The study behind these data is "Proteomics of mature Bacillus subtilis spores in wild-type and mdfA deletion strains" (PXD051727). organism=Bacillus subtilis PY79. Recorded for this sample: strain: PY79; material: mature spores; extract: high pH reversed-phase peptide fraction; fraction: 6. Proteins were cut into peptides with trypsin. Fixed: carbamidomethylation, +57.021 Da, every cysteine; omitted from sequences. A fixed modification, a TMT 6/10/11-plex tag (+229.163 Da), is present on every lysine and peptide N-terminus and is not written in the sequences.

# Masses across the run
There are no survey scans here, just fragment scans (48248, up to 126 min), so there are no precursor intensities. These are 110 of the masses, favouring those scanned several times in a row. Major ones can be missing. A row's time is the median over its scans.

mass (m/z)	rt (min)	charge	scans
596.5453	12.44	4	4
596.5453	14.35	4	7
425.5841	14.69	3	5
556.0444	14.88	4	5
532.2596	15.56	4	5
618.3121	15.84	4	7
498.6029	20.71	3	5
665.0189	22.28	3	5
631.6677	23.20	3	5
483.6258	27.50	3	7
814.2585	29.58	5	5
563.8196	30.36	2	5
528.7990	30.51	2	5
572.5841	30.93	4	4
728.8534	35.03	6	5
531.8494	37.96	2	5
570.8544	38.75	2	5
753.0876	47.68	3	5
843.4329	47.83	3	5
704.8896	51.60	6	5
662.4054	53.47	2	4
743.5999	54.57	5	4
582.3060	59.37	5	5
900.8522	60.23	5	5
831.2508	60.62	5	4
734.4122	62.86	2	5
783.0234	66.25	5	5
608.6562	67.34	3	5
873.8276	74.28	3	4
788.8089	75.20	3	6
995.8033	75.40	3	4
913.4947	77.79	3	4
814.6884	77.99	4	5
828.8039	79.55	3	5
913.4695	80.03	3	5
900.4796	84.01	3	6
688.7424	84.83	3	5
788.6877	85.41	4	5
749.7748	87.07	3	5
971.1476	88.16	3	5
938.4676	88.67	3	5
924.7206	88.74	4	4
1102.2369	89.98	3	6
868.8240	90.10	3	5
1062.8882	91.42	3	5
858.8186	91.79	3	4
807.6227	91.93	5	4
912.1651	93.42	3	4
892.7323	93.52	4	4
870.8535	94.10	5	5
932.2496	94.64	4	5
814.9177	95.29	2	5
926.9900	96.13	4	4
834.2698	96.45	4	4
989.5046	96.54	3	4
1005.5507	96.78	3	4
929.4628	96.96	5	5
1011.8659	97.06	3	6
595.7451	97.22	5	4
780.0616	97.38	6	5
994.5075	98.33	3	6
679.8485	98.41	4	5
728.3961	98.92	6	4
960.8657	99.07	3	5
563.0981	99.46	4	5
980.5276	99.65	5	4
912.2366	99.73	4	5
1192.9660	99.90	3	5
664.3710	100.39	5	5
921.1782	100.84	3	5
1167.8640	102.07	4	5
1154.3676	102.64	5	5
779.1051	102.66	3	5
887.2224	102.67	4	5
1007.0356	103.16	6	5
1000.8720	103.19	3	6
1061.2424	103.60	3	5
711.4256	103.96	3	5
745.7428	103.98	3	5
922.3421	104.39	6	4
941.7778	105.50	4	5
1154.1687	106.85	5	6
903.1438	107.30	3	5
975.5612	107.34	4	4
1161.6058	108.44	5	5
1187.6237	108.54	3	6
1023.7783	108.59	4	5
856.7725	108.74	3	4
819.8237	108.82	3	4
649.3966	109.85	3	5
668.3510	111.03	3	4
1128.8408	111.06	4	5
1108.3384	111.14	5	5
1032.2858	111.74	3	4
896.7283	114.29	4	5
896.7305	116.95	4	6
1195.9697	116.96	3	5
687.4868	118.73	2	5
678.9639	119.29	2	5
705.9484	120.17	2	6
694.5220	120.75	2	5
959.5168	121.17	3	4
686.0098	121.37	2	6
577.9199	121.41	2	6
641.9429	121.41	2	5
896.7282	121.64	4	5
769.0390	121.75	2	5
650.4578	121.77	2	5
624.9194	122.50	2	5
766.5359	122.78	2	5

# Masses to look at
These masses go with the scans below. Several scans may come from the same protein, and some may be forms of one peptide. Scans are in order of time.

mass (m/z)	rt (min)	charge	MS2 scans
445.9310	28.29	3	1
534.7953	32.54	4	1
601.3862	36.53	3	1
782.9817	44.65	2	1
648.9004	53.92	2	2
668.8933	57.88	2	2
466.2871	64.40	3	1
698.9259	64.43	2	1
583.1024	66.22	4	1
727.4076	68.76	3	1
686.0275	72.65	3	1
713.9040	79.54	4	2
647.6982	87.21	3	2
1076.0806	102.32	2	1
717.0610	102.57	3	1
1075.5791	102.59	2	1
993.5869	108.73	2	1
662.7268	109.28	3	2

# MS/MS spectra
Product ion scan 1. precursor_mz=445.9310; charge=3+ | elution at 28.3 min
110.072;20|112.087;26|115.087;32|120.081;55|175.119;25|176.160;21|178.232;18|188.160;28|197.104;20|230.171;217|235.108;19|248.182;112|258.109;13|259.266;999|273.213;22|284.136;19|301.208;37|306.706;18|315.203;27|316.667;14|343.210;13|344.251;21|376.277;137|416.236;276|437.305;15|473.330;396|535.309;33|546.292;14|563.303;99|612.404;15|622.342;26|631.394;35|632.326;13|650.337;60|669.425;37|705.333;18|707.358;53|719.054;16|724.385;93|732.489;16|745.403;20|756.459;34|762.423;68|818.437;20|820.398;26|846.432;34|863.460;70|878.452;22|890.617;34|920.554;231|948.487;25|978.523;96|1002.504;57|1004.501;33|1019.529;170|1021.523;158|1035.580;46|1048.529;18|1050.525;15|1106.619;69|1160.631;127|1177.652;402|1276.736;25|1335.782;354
Ion assignments:
- 112.087: immonium R-NH3
- 120.081: immonium F
- 230.171: tag ion
- 273.213: a1
- 301.208: b1
- 306.706: y3-NH3 2+
- 376.277: y1
- 416.236: b2
- 473.330: y2
- 535.309: a3
- 563.303: b3
- 612.404: y3-NH3
- 622.342: a4
- 632.326: b4-H2O
- 650.337: b4
- 669.425: y4-NH3
- 707.358: b5
- 756.459: y5-NH3
- 846.432: b6-NH3
- 863.460: b6
- 920.554: y6
- 1035.580: y7
- 1335.782: prec
Possible identities:
- ADFSGRPK (confidence 99%)

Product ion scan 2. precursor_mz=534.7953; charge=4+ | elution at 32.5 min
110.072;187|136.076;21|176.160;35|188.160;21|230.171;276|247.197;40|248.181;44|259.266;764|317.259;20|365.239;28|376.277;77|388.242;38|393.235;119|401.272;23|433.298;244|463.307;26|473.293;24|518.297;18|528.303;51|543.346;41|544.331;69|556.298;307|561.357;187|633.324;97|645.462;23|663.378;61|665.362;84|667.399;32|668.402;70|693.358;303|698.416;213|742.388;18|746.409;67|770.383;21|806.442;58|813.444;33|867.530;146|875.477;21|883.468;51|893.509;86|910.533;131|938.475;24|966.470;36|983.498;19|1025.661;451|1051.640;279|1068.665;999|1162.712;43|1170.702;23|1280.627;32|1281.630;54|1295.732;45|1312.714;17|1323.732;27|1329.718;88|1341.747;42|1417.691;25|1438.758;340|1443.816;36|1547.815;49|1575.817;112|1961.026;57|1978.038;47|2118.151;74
Ion assignments: -
Possible identities: unassigned

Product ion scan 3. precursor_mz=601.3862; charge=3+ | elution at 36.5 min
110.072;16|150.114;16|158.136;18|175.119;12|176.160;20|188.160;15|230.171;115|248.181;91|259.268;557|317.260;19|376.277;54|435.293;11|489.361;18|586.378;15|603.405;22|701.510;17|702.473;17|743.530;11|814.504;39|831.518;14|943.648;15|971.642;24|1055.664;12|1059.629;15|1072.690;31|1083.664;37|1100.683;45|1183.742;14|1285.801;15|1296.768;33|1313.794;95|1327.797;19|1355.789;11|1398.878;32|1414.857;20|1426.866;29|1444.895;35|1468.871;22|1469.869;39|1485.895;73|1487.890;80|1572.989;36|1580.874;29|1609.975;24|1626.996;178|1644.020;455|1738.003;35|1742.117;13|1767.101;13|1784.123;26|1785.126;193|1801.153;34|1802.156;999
Ion assignments:
- 230.171: tag ion
- 376.277: y1
- 489.361: y2
- 586.378: y3-NH3
- 603.405: y3
- 702.473: y4
- 743.530: b2
- 831.518: y5
- 943.648: a4
- 971.642: b4
- 1059.629: y7
- 1072.690: a5
- 1083.664: b5-NH3
- 1100.683: b5
- 1285.801: a7
- 1296.768: b7-NH3
- 1313.794: b7
- 1802.156: prec
Possible identities:
- KRVEEVNIK (confidence 90%)

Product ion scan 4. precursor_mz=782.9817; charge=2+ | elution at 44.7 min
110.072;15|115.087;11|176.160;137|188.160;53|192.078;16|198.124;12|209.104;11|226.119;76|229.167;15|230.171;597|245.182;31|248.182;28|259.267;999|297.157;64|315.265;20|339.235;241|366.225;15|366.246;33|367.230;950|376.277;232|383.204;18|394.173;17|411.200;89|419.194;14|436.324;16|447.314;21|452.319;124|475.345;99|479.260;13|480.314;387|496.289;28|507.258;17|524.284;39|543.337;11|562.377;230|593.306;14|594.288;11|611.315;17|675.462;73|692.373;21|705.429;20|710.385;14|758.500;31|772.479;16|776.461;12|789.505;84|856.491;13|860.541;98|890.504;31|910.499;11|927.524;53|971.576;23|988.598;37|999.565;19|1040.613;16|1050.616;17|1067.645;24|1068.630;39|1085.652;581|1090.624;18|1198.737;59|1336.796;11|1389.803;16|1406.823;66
Ion assignments:
- 110.072: immonium H
- 198.124: PQ-CO internal
- 226.119: PQ internal
- 230.171: tag ion
- 297.157: PQA internal
- 339.235: a1
- 367.230: b1
- 376.277: y1
- 411.200: PQAN internal
- 452.319: a2
- 475.345: y2
- 480.314: b2
- 524.284: PQANI internal
- 562.377: y3
- 611.315: PQANIS internal
- 675.462: y4
- 705.429: b4
- 772.479: y5-NH3
- 776.461: b5
- 789.505: y5
- 860.541: y6
- 890.504: b6
- 971.576: y7-NH3
- 988.598: y7
- 1067.645: y8-H2O
- 1068.630: y8-NH3
- 1085.652: y8
- 1090.624: b8
- 1198.737: y9
Possible identities:
- HIPQANISVK (confidence 99%)

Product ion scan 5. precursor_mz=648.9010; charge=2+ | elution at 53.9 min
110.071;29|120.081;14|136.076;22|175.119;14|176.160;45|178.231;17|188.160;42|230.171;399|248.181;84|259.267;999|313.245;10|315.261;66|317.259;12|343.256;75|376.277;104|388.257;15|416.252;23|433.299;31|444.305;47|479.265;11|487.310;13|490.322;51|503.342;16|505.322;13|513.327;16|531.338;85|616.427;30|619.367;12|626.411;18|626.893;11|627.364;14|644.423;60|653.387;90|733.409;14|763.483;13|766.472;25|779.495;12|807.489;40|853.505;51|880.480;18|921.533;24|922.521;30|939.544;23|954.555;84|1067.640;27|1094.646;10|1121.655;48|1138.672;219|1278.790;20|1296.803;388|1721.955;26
Ion assignments:
- 136.076: immonium Y
- 230.171: tag ion
- 315.261: a1
- 343.256: b1
- 376.277: y1
- 444.305: b2
- 490.322: y2
- 503.342: a3
- 513.327: b3-H2O
- 531.338: b3
- 616.427: a4
- 626.411: b4-H2O
- 644.423: b4
- 653.387: y3
- 766.472: y4
- 779.495: a5
- 807.489: b5
- 853.505: y5
- 921.533: b6
- 954.555: y6
- 1296.803: prec
Possible identities:
- LTSIYNK (confidence 99%)

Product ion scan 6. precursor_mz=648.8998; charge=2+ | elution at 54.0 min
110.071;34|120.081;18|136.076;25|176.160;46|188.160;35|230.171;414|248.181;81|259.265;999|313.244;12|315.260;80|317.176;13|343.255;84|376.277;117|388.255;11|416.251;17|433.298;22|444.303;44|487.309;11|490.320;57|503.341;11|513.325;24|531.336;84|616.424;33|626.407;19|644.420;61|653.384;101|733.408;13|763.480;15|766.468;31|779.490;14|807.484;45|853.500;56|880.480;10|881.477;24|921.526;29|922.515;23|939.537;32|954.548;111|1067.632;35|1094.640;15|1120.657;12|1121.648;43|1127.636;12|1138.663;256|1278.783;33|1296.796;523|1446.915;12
Same precursor as scan 5 and at about the same time. The peaks in common include scan 5's b5, b6, y1, y2, y3, y4, y5 and y6.
Ion assignments:
- 136.076: immonium Y
- 230.171: tag ion
- 315.260: a1
- 343.255: b1
- 376.277: y1
- 444.303: b2
- 490.320: y2
- 503.341: a3
- 513.325: b3-H2O
- 531.336: b3
- 616.424: a4
- 626.407: b4-H2O
- 644.420: b4
- 653.384: y3
- 766.468: y4
- 779.490: a5
- 807.484: b5
- 853.500: y5
- 921.526: b6
- 954.548: y6
- 1296.796: prec
Possible identities:
- LTSIYNK (confidence 99%)

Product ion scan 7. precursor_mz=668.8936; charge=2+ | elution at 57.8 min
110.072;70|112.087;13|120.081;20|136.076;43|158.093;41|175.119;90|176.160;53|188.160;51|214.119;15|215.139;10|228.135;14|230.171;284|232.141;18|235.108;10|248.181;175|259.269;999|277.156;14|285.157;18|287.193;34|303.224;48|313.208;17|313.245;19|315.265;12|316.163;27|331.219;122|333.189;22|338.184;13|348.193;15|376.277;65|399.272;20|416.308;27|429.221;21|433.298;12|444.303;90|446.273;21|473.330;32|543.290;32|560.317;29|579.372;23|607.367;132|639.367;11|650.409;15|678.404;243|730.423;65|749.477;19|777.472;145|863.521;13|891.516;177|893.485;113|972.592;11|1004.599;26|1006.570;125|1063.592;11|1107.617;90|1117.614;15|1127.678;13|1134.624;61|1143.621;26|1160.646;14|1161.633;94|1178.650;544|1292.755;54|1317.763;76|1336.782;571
Ion assignments:
- 112.087: immonium R-NH3
- 136.076: immonium Y
- 158.093: y1-NH3
- 175.119: y1
- 230.171: tag ion
- 232.141: y2
- 285.157: AVN internal
- 303.224: a1
- 316.163: y3-NH3
- 331.219: b1
- 333.189: y3
- 348.193: LYA internal
- 416.308: a2
- 444.303: b2
- 446.273: y4
- 543.290: y5-NH3
- 560.317: y5
- 579.372: a3
- 607.367: b3
- 650.409: a4
- 678.404: b4
- 730.423: y7
- 749.477: a5
- 777.472: b5
- 863.521: a6
- 891.516: b6
- 893.485: y8
- 1004.599: b7
- 1006.570: y9
- 1336.782: prec
Possible identities:
- TLYAVNLTGR (confidence 99%)

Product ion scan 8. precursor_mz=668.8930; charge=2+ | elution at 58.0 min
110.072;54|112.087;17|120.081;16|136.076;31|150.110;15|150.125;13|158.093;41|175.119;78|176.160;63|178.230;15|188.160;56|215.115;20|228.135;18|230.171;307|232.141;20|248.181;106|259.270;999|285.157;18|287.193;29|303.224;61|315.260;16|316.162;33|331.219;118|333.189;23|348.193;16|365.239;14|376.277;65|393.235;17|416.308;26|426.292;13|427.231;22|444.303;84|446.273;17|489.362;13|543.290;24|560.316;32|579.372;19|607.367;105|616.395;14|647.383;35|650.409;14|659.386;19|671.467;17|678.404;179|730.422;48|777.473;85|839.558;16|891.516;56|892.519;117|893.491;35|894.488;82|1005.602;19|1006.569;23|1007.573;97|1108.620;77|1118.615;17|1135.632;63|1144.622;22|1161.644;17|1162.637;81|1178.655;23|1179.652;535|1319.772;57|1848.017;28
Same precursor as scan 7 and at about the same time. The peaks in common include scan 7's y1, y2, y3, y4, y5, y7, y8 and y9.
Ion assignments:
- 112.087: immonium R-NH3
- 136.076: immonium Y
- 158.093: y1-NH3
- 175.119: y1
- 215.115: y2-NH3
- 230.171: tag ion
- 232.141: y2
- 285.157: AVN internal
- 303.224: a1
- 316.162: y3-NH3
- 331.219: b1
- 333.189: y3
- 348.193: LYA internal
- 416.308: a2
- 426.292: b2-H2O
- 444.303: b2
- 446.273: y4
- 543.290: y5-NH3
- 560.316: y5
- 579.372: a3
- 607.367: b3
- 650.409: a4
- 659.386: y6
- 678.404: b4
- 730.422: y7
- 777.473: b5
- 891.516: b6
- 893.491: y8
- 1006.569: y9
Possible identities:
- TLYAVNLTGR (confidence 99%)

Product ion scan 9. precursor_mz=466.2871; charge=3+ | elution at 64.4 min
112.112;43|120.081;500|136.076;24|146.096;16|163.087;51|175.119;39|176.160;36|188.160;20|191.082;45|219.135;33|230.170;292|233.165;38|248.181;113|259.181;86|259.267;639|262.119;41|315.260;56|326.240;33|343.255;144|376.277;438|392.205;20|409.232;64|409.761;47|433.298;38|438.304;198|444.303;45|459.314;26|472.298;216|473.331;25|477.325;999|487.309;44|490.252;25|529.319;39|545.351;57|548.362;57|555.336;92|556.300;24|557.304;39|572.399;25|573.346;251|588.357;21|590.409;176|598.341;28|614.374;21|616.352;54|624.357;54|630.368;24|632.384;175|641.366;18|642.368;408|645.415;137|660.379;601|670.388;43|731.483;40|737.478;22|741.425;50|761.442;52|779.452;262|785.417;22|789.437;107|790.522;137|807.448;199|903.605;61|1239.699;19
Ion assignments:
- 120.081: immonium F
- 230.170: tag ion
- 315.260: a1
- 343.255: b1
- 376.277: y1
- 444.303: a2
- 459.314: y2-H2O
- 472.298: b2
- 477.325: y2
- 545.351: a3
- 555.336: b3-H2O
- 572.399: y3-H2O
- 573.346: b3
- 590.409: y3
- 632.384: a4
- 642.368: b4-H2O
- 660.379: b4
- 737.478: y4
- 779.452: a5
- 789.437: b5-H2O
- 807.448: b5
Possible identities:
- LETSFITK (confidence 99%)

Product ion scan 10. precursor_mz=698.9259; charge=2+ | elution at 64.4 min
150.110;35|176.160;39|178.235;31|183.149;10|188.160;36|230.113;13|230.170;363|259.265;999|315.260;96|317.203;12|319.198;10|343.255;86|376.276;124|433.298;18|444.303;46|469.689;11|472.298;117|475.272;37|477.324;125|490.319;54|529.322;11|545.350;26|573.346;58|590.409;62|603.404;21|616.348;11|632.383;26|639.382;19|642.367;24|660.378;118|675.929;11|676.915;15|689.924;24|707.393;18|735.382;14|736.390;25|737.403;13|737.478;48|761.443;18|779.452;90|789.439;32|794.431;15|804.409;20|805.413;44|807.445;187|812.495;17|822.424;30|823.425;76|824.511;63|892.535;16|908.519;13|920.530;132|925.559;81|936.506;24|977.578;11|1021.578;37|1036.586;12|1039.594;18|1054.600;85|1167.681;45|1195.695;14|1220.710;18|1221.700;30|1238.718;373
The same neutral mass as scan 9, in a different charge state and at about the same time. Shared peaks include scan 9's b2, b3, b4, b5, y1, y2, y3 and y4.
Ion assignments:
- 230.170: tag ion
- 315.260: a1
- 343.255: b1
- 376.276: y1
- 444.303: a2
- 472.298: b2
- 477.324: y2
- 545.350: a3
- 573.346: b3
- 590.409: y3
- 632.383: a4
- 642.367: b4-H2O
- 660.378: b4
- 689.924: prec-H2O 2+
- 737.478: y4
- 779.452: a5
- 789.439: b5-H2O
- 807.445: b5
- 824.511: y5
- 892.535: a6
- 920.530: b6
- 925.559: y6
- 1021.578: b7
- 1036.586: y7-H2O
- 1054.600: y7
Possible identities:
- LETSFITK (confidence 99%)

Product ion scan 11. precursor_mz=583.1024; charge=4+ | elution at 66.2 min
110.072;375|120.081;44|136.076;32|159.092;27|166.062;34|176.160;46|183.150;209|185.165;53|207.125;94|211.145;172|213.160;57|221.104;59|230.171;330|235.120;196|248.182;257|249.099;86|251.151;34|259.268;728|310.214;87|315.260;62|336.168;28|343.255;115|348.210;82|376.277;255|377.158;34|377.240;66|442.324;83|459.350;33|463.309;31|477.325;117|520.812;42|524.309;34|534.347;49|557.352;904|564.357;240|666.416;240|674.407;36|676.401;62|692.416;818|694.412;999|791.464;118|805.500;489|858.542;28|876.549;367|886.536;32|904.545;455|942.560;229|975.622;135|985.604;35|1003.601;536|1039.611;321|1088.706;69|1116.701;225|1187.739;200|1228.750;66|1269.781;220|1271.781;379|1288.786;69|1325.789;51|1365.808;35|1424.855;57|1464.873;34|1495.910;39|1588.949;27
Ion assignments:
- 110.072: immonium H
- 183.150: PL-CO internal
- 185.165: LV-CO internal
- 207.125: HP-CO internal
- 211.145: PL internal
- 213.160: LV internal
- 230.171: tag ion
- 235.120: HP internal
- 251.151: HL internal
- 310.214: PLV internal
- 315.260: a1
- 336.168: TPH internal
- 343.255: b1
- 376.277: y1
- 442.324: b2
- 477.325: y2
- 557.352: b3
- 564.357: y3
- 666.416: a4
- 674.407: y5-H2O
- 676.401: b4-H2O
- 692.416: y5
- 694.412: b4
- 791.464: b5
- 805.500: y6
- 876.549: a6
- 886.536: b6-H2O
- 904.545: b6
- 942.560: y7
- 985.604: b7-H2O
- 1039.611: y8
- 1088.706: a8
- 1116.701: b8
- 1187.739: b9
- 1288.786: b10
Possible identities:
- LVDHPLVIATPHLGASTK isolated at M+2 (confidence 99%)

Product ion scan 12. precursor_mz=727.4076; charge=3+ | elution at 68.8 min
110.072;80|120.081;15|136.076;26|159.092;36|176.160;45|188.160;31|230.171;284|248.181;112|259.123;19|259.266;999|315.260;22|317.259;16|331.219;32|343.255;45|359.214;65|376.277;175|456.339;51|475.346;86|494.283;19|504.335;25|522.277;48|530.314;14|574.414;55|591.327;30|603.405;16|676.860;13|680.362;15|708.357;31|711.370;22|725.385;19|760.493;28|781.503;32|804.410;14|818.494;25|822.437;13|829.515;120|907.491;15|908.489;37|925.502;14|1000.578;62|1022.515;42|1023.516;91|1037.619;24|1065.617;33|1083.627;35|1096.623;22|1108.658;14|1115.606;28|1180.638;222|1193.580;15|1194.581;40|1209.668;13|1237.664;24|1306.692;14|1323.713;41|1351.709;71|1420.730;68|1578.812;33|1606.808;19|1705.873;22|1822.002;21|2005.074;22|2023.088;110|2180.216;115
Ion assignments:
- 110.072: immonium H
- 159.092: immonium W
- 230.171: tag ion
- 315.260: a1
- 343.255: b1
- 376.277: y1
- 456.339: b2
- 504.335: y2
- 603.405: y3
- 725.385: b10 2+
- 781.503: b5
- 818.494: y5
- 1096.623: b7
- 2180.216: prec
Possible identities:
- LIPVEWEHESQVQK (confidence 90%)

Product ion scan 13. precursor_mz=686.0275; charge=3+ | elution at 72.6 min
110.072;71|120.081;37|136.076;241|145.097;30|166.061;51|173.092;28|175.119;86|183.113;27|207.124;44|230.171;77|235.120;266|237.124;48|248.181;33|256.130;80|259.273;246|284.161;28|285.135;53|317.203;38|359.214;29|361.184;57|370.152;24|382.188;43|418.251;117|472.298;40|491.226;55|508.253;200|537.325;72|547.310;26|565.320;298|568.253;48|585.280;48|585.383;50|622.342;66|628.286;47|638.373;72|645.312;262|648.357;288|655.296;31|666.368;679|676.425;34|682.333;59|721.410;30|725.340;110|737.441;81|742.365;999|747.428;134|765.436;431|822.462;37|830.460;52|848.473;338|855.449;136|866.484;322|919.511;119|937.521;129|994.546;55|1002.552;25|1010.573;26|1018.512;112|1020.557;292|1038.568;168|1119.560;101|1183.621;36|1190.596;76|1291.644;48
Ion assignments:
- 110.072: immonium H
- 120.081: immonium F
- 136.076: immonium Y
- 145.097: TA-CO internal
- 173.092: TA internal
- 175.119: y1
- 207.124: PH-CO internal
- 230.171: tag ion
- 235.120: PH internal
- 285.135: HF internal
- 317.203: b1
- 361.184: y3
- 382.188: PHF internal
- 418.251: b2
- 491.226: y4-NH3
- 508.253: y4
- 537.325: a3
- 547.310: b3-H2O
- 565.320: b3
- 568.253: PHFGE internal
- 628.286: y5-NH3
- 638.373: a4
- 645.312: y5
- 648.357: b4-H2O
- 666.368: b4
- 725.340: y6-NH3
- 737.441: a5
- 742.365: y6
- 747.428: b5-H2O
- 765.436: b5
- 848.473: b6-H2O
- 855.449: y7
- 866.484: b6
- 919.511: b7-H2O
- 937.521: b7
- 1010.573: a8
- 1018.512: y8
- 1020.557: b8-H2O
- 1038.568: b8
- 1119.560: y9
- 1183.621: b9-H2O
- 1190.596: y10
- 1291.644: y11
Possible identities:
- STFTVTATYIPHFGER (confidence 99%)

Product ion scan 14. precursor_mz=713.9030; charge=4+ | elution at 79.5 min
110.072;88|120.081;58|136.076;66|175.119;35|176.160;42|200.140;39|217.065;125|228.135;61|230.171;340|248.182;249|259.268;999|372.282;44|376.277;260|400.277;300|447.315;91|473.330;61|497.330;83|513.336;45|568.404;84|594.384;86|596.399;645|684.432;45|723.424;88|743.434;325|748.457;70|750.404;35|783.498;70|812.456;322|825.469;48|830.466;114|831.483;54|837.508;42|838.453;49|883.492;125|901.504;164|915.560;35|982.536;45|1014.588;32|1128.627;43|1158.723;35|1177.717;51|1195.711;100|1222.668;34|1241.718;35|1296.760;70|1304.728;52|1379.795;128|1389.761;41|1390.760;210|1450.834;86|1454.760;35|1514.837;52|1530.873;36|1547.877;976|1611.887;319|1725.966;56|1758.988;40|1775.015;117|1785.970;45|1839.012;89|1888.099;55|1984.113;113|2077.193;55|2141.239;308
Ion assignments:
- 120.081: immonium F
- 200.140: IN-CO internal
- 228.135: IN internal
- 230.171: tag ion
- 372.282: a2
- 376.277: y1
- 400.277: b2
- 447.315: y2
- 497.330: b3
- 568.404: a4
- 594.384: y3
- 596.399: b4
- 723.424: y4
- 743.434: b5
- 812.456: b6-H2O
- 830.466: b6
- 837.508: b7-CH4SO
- 838.453: y5
- 883.492: b7-H2O
- 901.504: b7
- 1014.588: b8
- 1128.627: b9
- 1177.717: b10-CH4SO
- 1195.711: y6
- 1241.718: b10
- 1296.760: y7
- 1379.795: y8-CH4SO
- 1450.834: y9-CH4SO
- 1514.837: y9
- 1611.887: y10
- 1775.015: y12-CH4SO
- 1839.012: y12
- 1888.099: y13-CH4SO
Possible identities:
- GLPVM[Oxidation]SAINLPAM[Oxidation]TKDEFAK (confidence 99%)

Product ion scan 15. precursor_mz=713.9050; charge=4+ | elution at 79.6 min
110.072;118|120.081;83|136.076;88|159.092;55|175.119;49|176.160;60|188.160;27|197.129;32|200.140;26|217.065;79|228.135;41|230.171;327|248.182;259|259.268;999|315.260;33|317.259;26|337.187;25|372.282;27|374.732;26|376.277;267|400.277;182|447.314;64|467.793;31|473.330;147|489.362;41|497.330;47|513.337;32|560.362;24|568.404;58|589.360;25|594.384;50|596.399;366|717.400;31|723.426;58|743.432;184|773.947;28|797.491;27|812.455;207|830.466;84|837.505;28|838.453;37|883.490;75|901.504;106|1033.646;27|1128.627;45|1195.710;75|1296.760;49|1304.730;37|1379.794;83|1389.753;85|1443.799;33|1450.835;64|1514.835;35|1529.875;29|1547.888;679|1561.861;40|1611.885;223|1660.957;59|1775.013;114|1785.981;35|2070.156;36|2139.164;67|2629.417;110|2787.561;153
Same precursor as scan 14 and at about the same time. Shared peaks include that scan's y2, y3, y4, y5, y6, y7, y9 and y10.
Ion assignments:
- 120.081: immonium F
- 230.171: tag ion
- 372.282: a2
- 376.277: y1
- 400.277: b2
- 447.314: y2
- 497.330: b3
- 568.404: a4
- 589.360: y6-H2O 2+
- 594.384: y3
- 596.399: b4
- 723.426: y4
- 743.432: b5
- 812.455: b6-H2O
- 830.466: b6
- 837.505: b7-CH4SO
- 838.453: y5
- 883.490: b7-H2O
- 901.504: b7
- 1128.627: b9
- 1195.710: y6
- 1296.760: y7
- 1379.794: y8-CH4SO
- 1443.799: y8
- 1450.835: y9-CH4SO
- 1514.835: y9
- 1547.888: y10-CH4SO
- 1611.885: y10
- 1775.013: y12-CH4SO
Possible identities:
- GLPVM[Oxidation]SAINLPAM[Oxidation]TKDEFAK (confidence 99%)

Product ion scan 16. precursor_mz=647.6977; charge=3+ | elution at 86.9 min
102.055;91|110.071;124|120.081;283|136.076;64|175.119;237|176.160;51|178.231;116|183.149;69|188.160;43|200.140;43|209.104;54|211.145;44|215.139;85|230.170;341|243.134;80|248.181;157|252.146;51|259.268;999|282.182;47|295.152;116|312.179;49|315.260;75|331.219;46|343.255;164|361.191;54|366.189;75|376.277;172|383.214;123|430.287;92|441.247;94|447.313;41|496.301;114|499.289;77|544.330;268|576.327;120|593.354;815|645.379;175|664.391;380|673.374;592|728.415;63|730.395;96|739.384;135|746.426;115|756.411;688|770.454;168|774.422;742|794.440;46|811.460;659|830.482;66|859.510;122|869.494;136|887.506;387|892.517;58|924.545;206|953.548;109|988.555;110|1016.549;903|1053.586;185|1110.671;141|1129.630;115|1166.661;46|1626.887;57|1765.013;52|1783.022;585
Ion assignments:
- 102.055: immonium E
- 110.071: immonium H
- 120.081: immonium F
- 175.119: y1
- 183.149: PL-CO internal
- 209.104: AH internal
- 211.145: PL internal
- 215.139: TL internal
- 230.170: tag ion
- 243.134: LE internal
- 282.182: APL internal
- 295.152: y2-NH3
- 312.179: y2
- 315.260: a1
- 343.255: b1
- 366.189: y3-NH3
- 383.214: y3
- 430.287: b2
- 496.301: y4
- 544.330: b3
- 576.327: y5-NH3
- 593.354: y5
- 645.379: a4
- 664.391: y6
- 673.374: b4
- 746.426: a5
- 756.411: b5-H2O
- 774.422: b5
- 794.440: y7-NH3
- 811.460: y7
- 859.510: a6
- 869.494: b6-H2O
- 887.506: b6
- 924.545: y8
- 988.555: a7
- 1016.549: b7
- 1053.586: y9
- 1129.630: b8
- 1166.661: y10
Possible identities:
- ISNETLEIFAPLAHR isolated at M+1 (confidence 99%)

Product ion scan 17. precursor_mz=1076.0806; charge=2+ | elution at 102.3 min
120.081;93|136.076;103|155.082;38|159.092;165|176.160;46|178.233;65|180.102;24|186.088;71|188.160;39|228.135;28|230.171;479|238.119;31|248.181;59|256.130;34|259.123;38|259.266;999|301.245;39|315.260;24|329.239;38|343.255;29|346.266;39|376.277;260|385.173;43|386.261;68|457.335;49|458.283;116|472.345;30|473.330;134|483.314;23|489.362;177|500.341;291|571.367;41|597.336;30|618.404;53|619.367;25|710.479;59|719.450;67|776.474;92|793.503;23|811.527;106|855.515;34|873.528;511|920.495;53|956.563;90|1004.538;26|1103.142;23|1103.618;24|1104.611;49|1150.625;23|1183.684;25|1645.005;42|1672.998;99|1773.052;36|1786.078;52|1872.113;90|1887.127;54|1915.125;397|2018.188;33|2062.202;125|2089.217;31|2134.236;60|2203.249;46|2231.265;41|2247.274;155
Ion assignments:
- 120.081: immonium F
- 136.076: immonium Y
- 230.171: tag ion
- 315.260: a1
- 343.255: b1
- 376.277: y1
- 458.283: b2
- 473.330: y2
- 571.367: b3
- 920.495: b6
Possible identities:
- IDLFSDM[Oxidation]VYVFTPK isolated at M+2 (confidence 30%)

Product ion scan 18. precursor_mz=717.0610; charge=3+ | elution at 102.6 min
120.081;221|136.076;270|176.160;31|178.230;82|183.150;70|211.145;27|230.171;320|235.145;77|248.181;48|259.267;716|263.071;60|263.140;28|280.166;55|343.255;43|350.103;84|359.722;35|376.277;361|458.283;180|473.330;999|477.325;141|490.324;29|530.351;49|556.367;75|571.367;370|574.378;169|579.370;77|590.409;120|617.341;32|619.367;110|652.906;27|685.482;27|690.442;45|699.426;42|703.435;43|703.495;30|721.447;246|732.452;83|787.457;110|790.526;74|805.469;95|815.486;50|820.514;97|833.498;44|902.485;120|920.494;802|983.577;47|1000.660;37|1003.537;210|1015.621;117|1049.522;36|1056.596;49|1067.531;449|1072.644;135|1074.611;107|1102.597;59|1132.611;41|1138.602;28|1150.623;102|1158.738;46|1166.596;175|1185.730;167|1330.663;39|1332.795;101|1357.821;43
Ion assignments:
- 120.081: immonium F
- 136.076: immonium Y
- 230.171: tag ion
- 235.145: VY-CO internal
- 263.071: DM[Oxidation] internal
- 263.140: VY internal
- 343.255: b1
- 350.103: SDM[Oxidation] internal
- 376.277: y1
- 458.283: b2
- 473.330: y2
- 556.367: y3-H2O
- 571.367: b3
- 574.378: y3
- 703.435: y4-H2O
- 721.447: y4
- 787.457: b5-H2O
- 805.469: b5
- 820.514: y5
- 902.485: b6-H2O
- 920.494: b6
- 983.577: y6
- 1003.537: b7-CH4SO
- 1049.522: b7-H2O
- 1067.531: b7
- 1102.597: b8-CH4SO
- 1138.602: a8
- 1166.596: b8
Possible identities:
- IDLFSDM[Oxidation]VYVFTPK (confidence 99%)
Likely co-fragmented peptide: FIELTTSEPISILTK, charge 3, m/z 717.43; its peaks: y2 477.325, b2 490.324, y3 590.409, b3 619.367, y4 703.495, b4 732.452, y5 790.526, b5 833.498, y7 1000.660, b8 1150.623

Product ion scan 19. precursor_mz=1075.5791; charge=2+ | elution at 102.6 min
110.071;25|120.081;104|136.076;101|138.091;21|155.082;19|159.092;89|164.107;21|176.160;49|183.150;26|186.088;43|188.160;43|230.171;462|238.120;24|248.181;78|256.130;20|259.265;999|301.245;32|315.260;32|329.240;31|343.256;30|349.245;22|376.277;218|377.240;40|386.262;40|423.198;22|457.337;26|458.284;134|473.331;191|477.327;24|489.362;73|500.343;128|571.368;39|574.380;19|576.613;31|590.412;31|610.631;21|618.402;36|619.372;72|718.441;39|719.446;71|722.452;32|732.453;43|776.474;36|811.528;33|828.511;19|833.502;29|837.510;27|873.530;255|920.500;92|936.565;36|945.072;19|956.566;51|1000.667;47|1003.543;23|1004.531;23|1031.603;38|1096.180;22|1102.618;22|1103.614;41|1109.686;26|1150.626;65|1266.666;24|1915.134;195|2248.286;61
Ion assignments:
- 120.081: immonium F
- 136.076: immonium Y
- 230.171: tag ion
- 315.260: a1
- 343.256: b1
- 376.277: y1
- 458.284: b2
- 473.331: y2
- 571.368: b3
- 574.380: y3
- 718.441: b4
- 719.446: b4 iso1
- 920.500: b6
Possible identities:
- IDLFSDM[Oxidation]VYVFTPK isolated at M+1 (confidence 90%)

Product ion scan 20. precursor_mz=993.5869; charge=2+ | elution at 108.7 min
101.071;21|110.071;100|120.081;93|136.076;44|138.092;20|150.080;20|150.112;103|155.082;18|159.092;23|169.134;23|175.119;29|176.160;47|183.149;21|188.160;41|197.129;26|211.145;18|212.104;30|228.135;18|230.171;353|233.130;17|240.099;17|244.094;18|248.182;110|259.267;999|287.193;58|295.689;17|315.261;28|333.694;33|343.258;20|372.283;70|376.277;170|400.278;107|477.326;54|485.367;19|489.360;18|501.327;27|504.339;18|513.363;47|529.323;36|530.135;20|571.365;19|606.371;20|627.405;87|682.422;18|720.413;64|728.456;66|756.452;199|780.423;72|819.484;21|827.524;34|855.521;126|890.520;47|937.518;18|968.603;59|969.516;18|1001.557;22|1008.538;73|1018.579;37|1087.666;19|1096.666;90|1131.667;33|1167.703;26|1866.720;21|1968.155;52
Ion assignments:
- 101.071: immonium Q
- 230.171: tag ion
- 287.193: b1
- 372.283: a2
- 376.277: y1
- 400.278: b2
- 477.326: y2
- 485.367: a3
- 513.363: b3
- 606.371: y3
- 627.405: b4
- 720.413: y4
- 728.456: a5
- 756.452: b5
- 819.484: y5
- 827.524: a6
- 855.521: b6
- 890.520: y6
- 968.603: b7
- 1001.557: y7-NH3
- 1018.579: y7
- 1096.666: b8
- 1131.667: y8
- 1167.703: b9
Possible identities:
- GLLNEVLQAVNETK (confidence 99%)

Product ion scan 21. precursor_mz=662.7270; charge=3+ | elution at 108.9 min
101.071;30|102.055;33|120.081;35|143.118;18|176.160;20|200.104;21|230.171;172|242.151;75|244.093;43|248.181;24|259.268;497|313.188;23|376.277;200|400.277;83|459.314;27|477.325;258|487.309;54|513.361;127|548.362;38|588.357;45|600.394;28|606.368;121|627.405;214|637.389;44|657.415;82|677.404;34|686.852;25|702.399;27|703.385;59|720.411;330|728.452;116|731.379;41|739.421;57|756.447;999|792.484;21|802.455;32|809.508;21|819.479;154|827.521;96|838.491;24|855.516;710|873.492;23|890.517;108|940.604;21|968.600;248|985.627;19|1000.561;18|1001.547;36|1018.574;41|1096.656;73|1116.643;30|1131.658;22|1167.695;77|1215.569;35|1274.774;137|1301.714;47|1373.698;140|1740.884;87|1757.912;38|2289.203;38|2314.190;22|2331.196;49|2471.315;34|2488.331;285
The same neutral mass as scan 20, at another charge and at about the same time. The peaks in common include scan 20's y1, y2, y3, y4, y5, y6, y7 and y8.
Ion assignments:
- 101.071: immonium Q
- 102.055: immonium E
- 200.104: QA internal
- 230.171: tag ion
- 242.151: LQ internal
- 244.093: NE internal
- 313.188: LQA internal
- 376.277: y1
- 400.277: b2
- 459.314: y2-H2O
- 477.325: y2
- 513.361: b3
- 588.357: y3-H2O
- 606.368: y3
- 627.405: b4
- 702.399: y4-H2O
- 703.385: y4-NH3
- 720.411: y4
- 728.452: a5
- 739.421: b5-NH3
- 756.447: b5
- 802.455: y5-NH3
- 819.479: y5
- 827.521: a6
- 838.491: b6-NH3
- 855.516: b6
- 873.492: y6-NH3
- 890.517: y6
- 940.604: a7
- 968.600: b7
- 1000.561: y7-H2O
- 1001.547: y7-NH3
- 1018.574: y7
- 1096.656: b8
- 1131.658: y8
- 1167.695: b9
Possible identities:
- GLLNEVLQAVNETK (confidence 99%)

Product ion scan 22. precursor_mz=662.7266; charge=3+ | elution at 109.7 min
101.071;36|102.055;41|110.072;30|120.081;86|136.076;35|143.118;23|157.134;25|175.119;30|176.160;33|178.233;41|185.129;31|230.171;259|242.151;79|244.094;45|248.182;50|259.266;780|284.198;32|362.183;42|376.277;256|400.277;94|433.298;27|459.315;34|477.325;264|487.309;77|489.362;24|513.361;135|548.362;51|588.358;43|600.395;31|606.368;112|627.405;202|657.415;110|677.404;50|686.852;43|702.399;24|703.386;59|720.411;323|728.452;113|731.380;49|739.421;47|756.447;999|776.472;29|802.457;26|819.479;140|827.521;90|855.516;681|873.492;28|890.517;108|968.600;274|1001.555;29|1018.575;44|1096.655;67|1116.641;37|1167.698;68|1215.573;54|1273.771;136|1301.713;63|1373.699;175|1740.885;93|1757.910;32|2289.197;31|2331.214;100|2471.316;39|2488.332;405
The same precursor as scan 21. Shared peaks include that scan's b9, y1, y2, y3, y4, y5, y6 and y7.
Ion assignments:
- 101.071: immonium Q
- 102.055: immonium E
- 230.171: tag ion
- 242.151: LQ internal
- 244.094: NE internal
- 376.277: y1
- 400.277: b2
- 459.315: y2-H2O
- 477.325: y2
- 513.361: b3
- 588.358: y3-H2O
- 606.368: y3
- 627.405: b4
- 702.399: y4-H2O
- 703.386: y4-NH3
- 720.411: y4
- 728.452: a5
- 739.421: b5-NH3
- 756.447: b5
- 802.457: y5-NH3
- 819.479: y5
- 827.521: a6
- 855.516: b6
- 873.492: y6-NH3
- 890.517: y6
- 968.600: b7
- 1001.555: y7-NH3
- 1018.575: y7
- 1096.655: b8
- 1167.698: b9
Possible identities:
- GLLNEVLQAVNETK (confidence 99%)

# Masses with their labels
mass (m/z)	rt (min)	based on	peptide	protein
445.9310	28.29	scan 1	ADFSGRPK	relA
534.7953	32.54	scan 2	unlabelled	-
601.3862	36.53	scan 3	KRVEEVNIK	relA
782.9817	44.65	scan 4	HIPQANISVK	serA
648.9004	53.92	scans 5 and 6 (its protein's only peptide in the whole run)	LTSIYNK	ydfI (rests on one peptide)
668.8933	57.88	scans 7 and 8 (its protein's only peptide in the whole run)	TLYAVNLTGR	mtnW (rests on one peptide)
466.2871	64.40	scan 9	LETSFITK	serA
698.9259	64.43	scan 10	LETSFITK	serA
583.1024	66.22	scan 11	LVDHPLVIATPHLGASTK isolated at M+2	serA
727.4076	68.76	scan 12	LIPVEWEHESQVQK	relA
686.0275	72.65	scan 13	STFTVTATYIPHFGER	serA
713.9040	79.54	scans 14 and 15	GLPVM[Oxidation]SAINLPAM[Oxidation]TKDEFAK	serA
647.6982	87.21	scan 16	ISNETLEIFAPLAHR isolated at M+1	relA
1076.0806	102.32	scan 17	IDLFSDM[Oxidation]VYVFTPK isolated at M+2 (only a guess)	relA, if the peptide is right
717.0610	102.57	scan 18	IDLFSDM[Oxidation]VYVFTPK	relA
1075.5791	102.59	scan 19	IDLFSDM[Oxidation]VYVFTPK isolated at M+1	relA
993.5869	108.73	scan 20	GLLNEVLQAVNETK	relA
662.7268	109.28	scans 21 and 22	GLLNEVLQAVNETK	relA

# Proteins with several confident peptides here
- Scans 1, 3, 12, 16, 18, 19, 20, 21 and 22: 6 peptides of GTP pyrophosphokinase (relA, O54408). These scans cover residues 163-177, 227-243, 387-400, 640-653 and 670-683 of its 734 residues. Scan 17 may belong here too.
- Scans 4, 9, 10, 11, 13, 14 and 15: 5 peptides of D-3-phosphoglycerate dehydrogenase (serA, P35136). These scans cover residues 113-122, 265-282, 302-321, 358-365 and 420-435 of its 525 residues.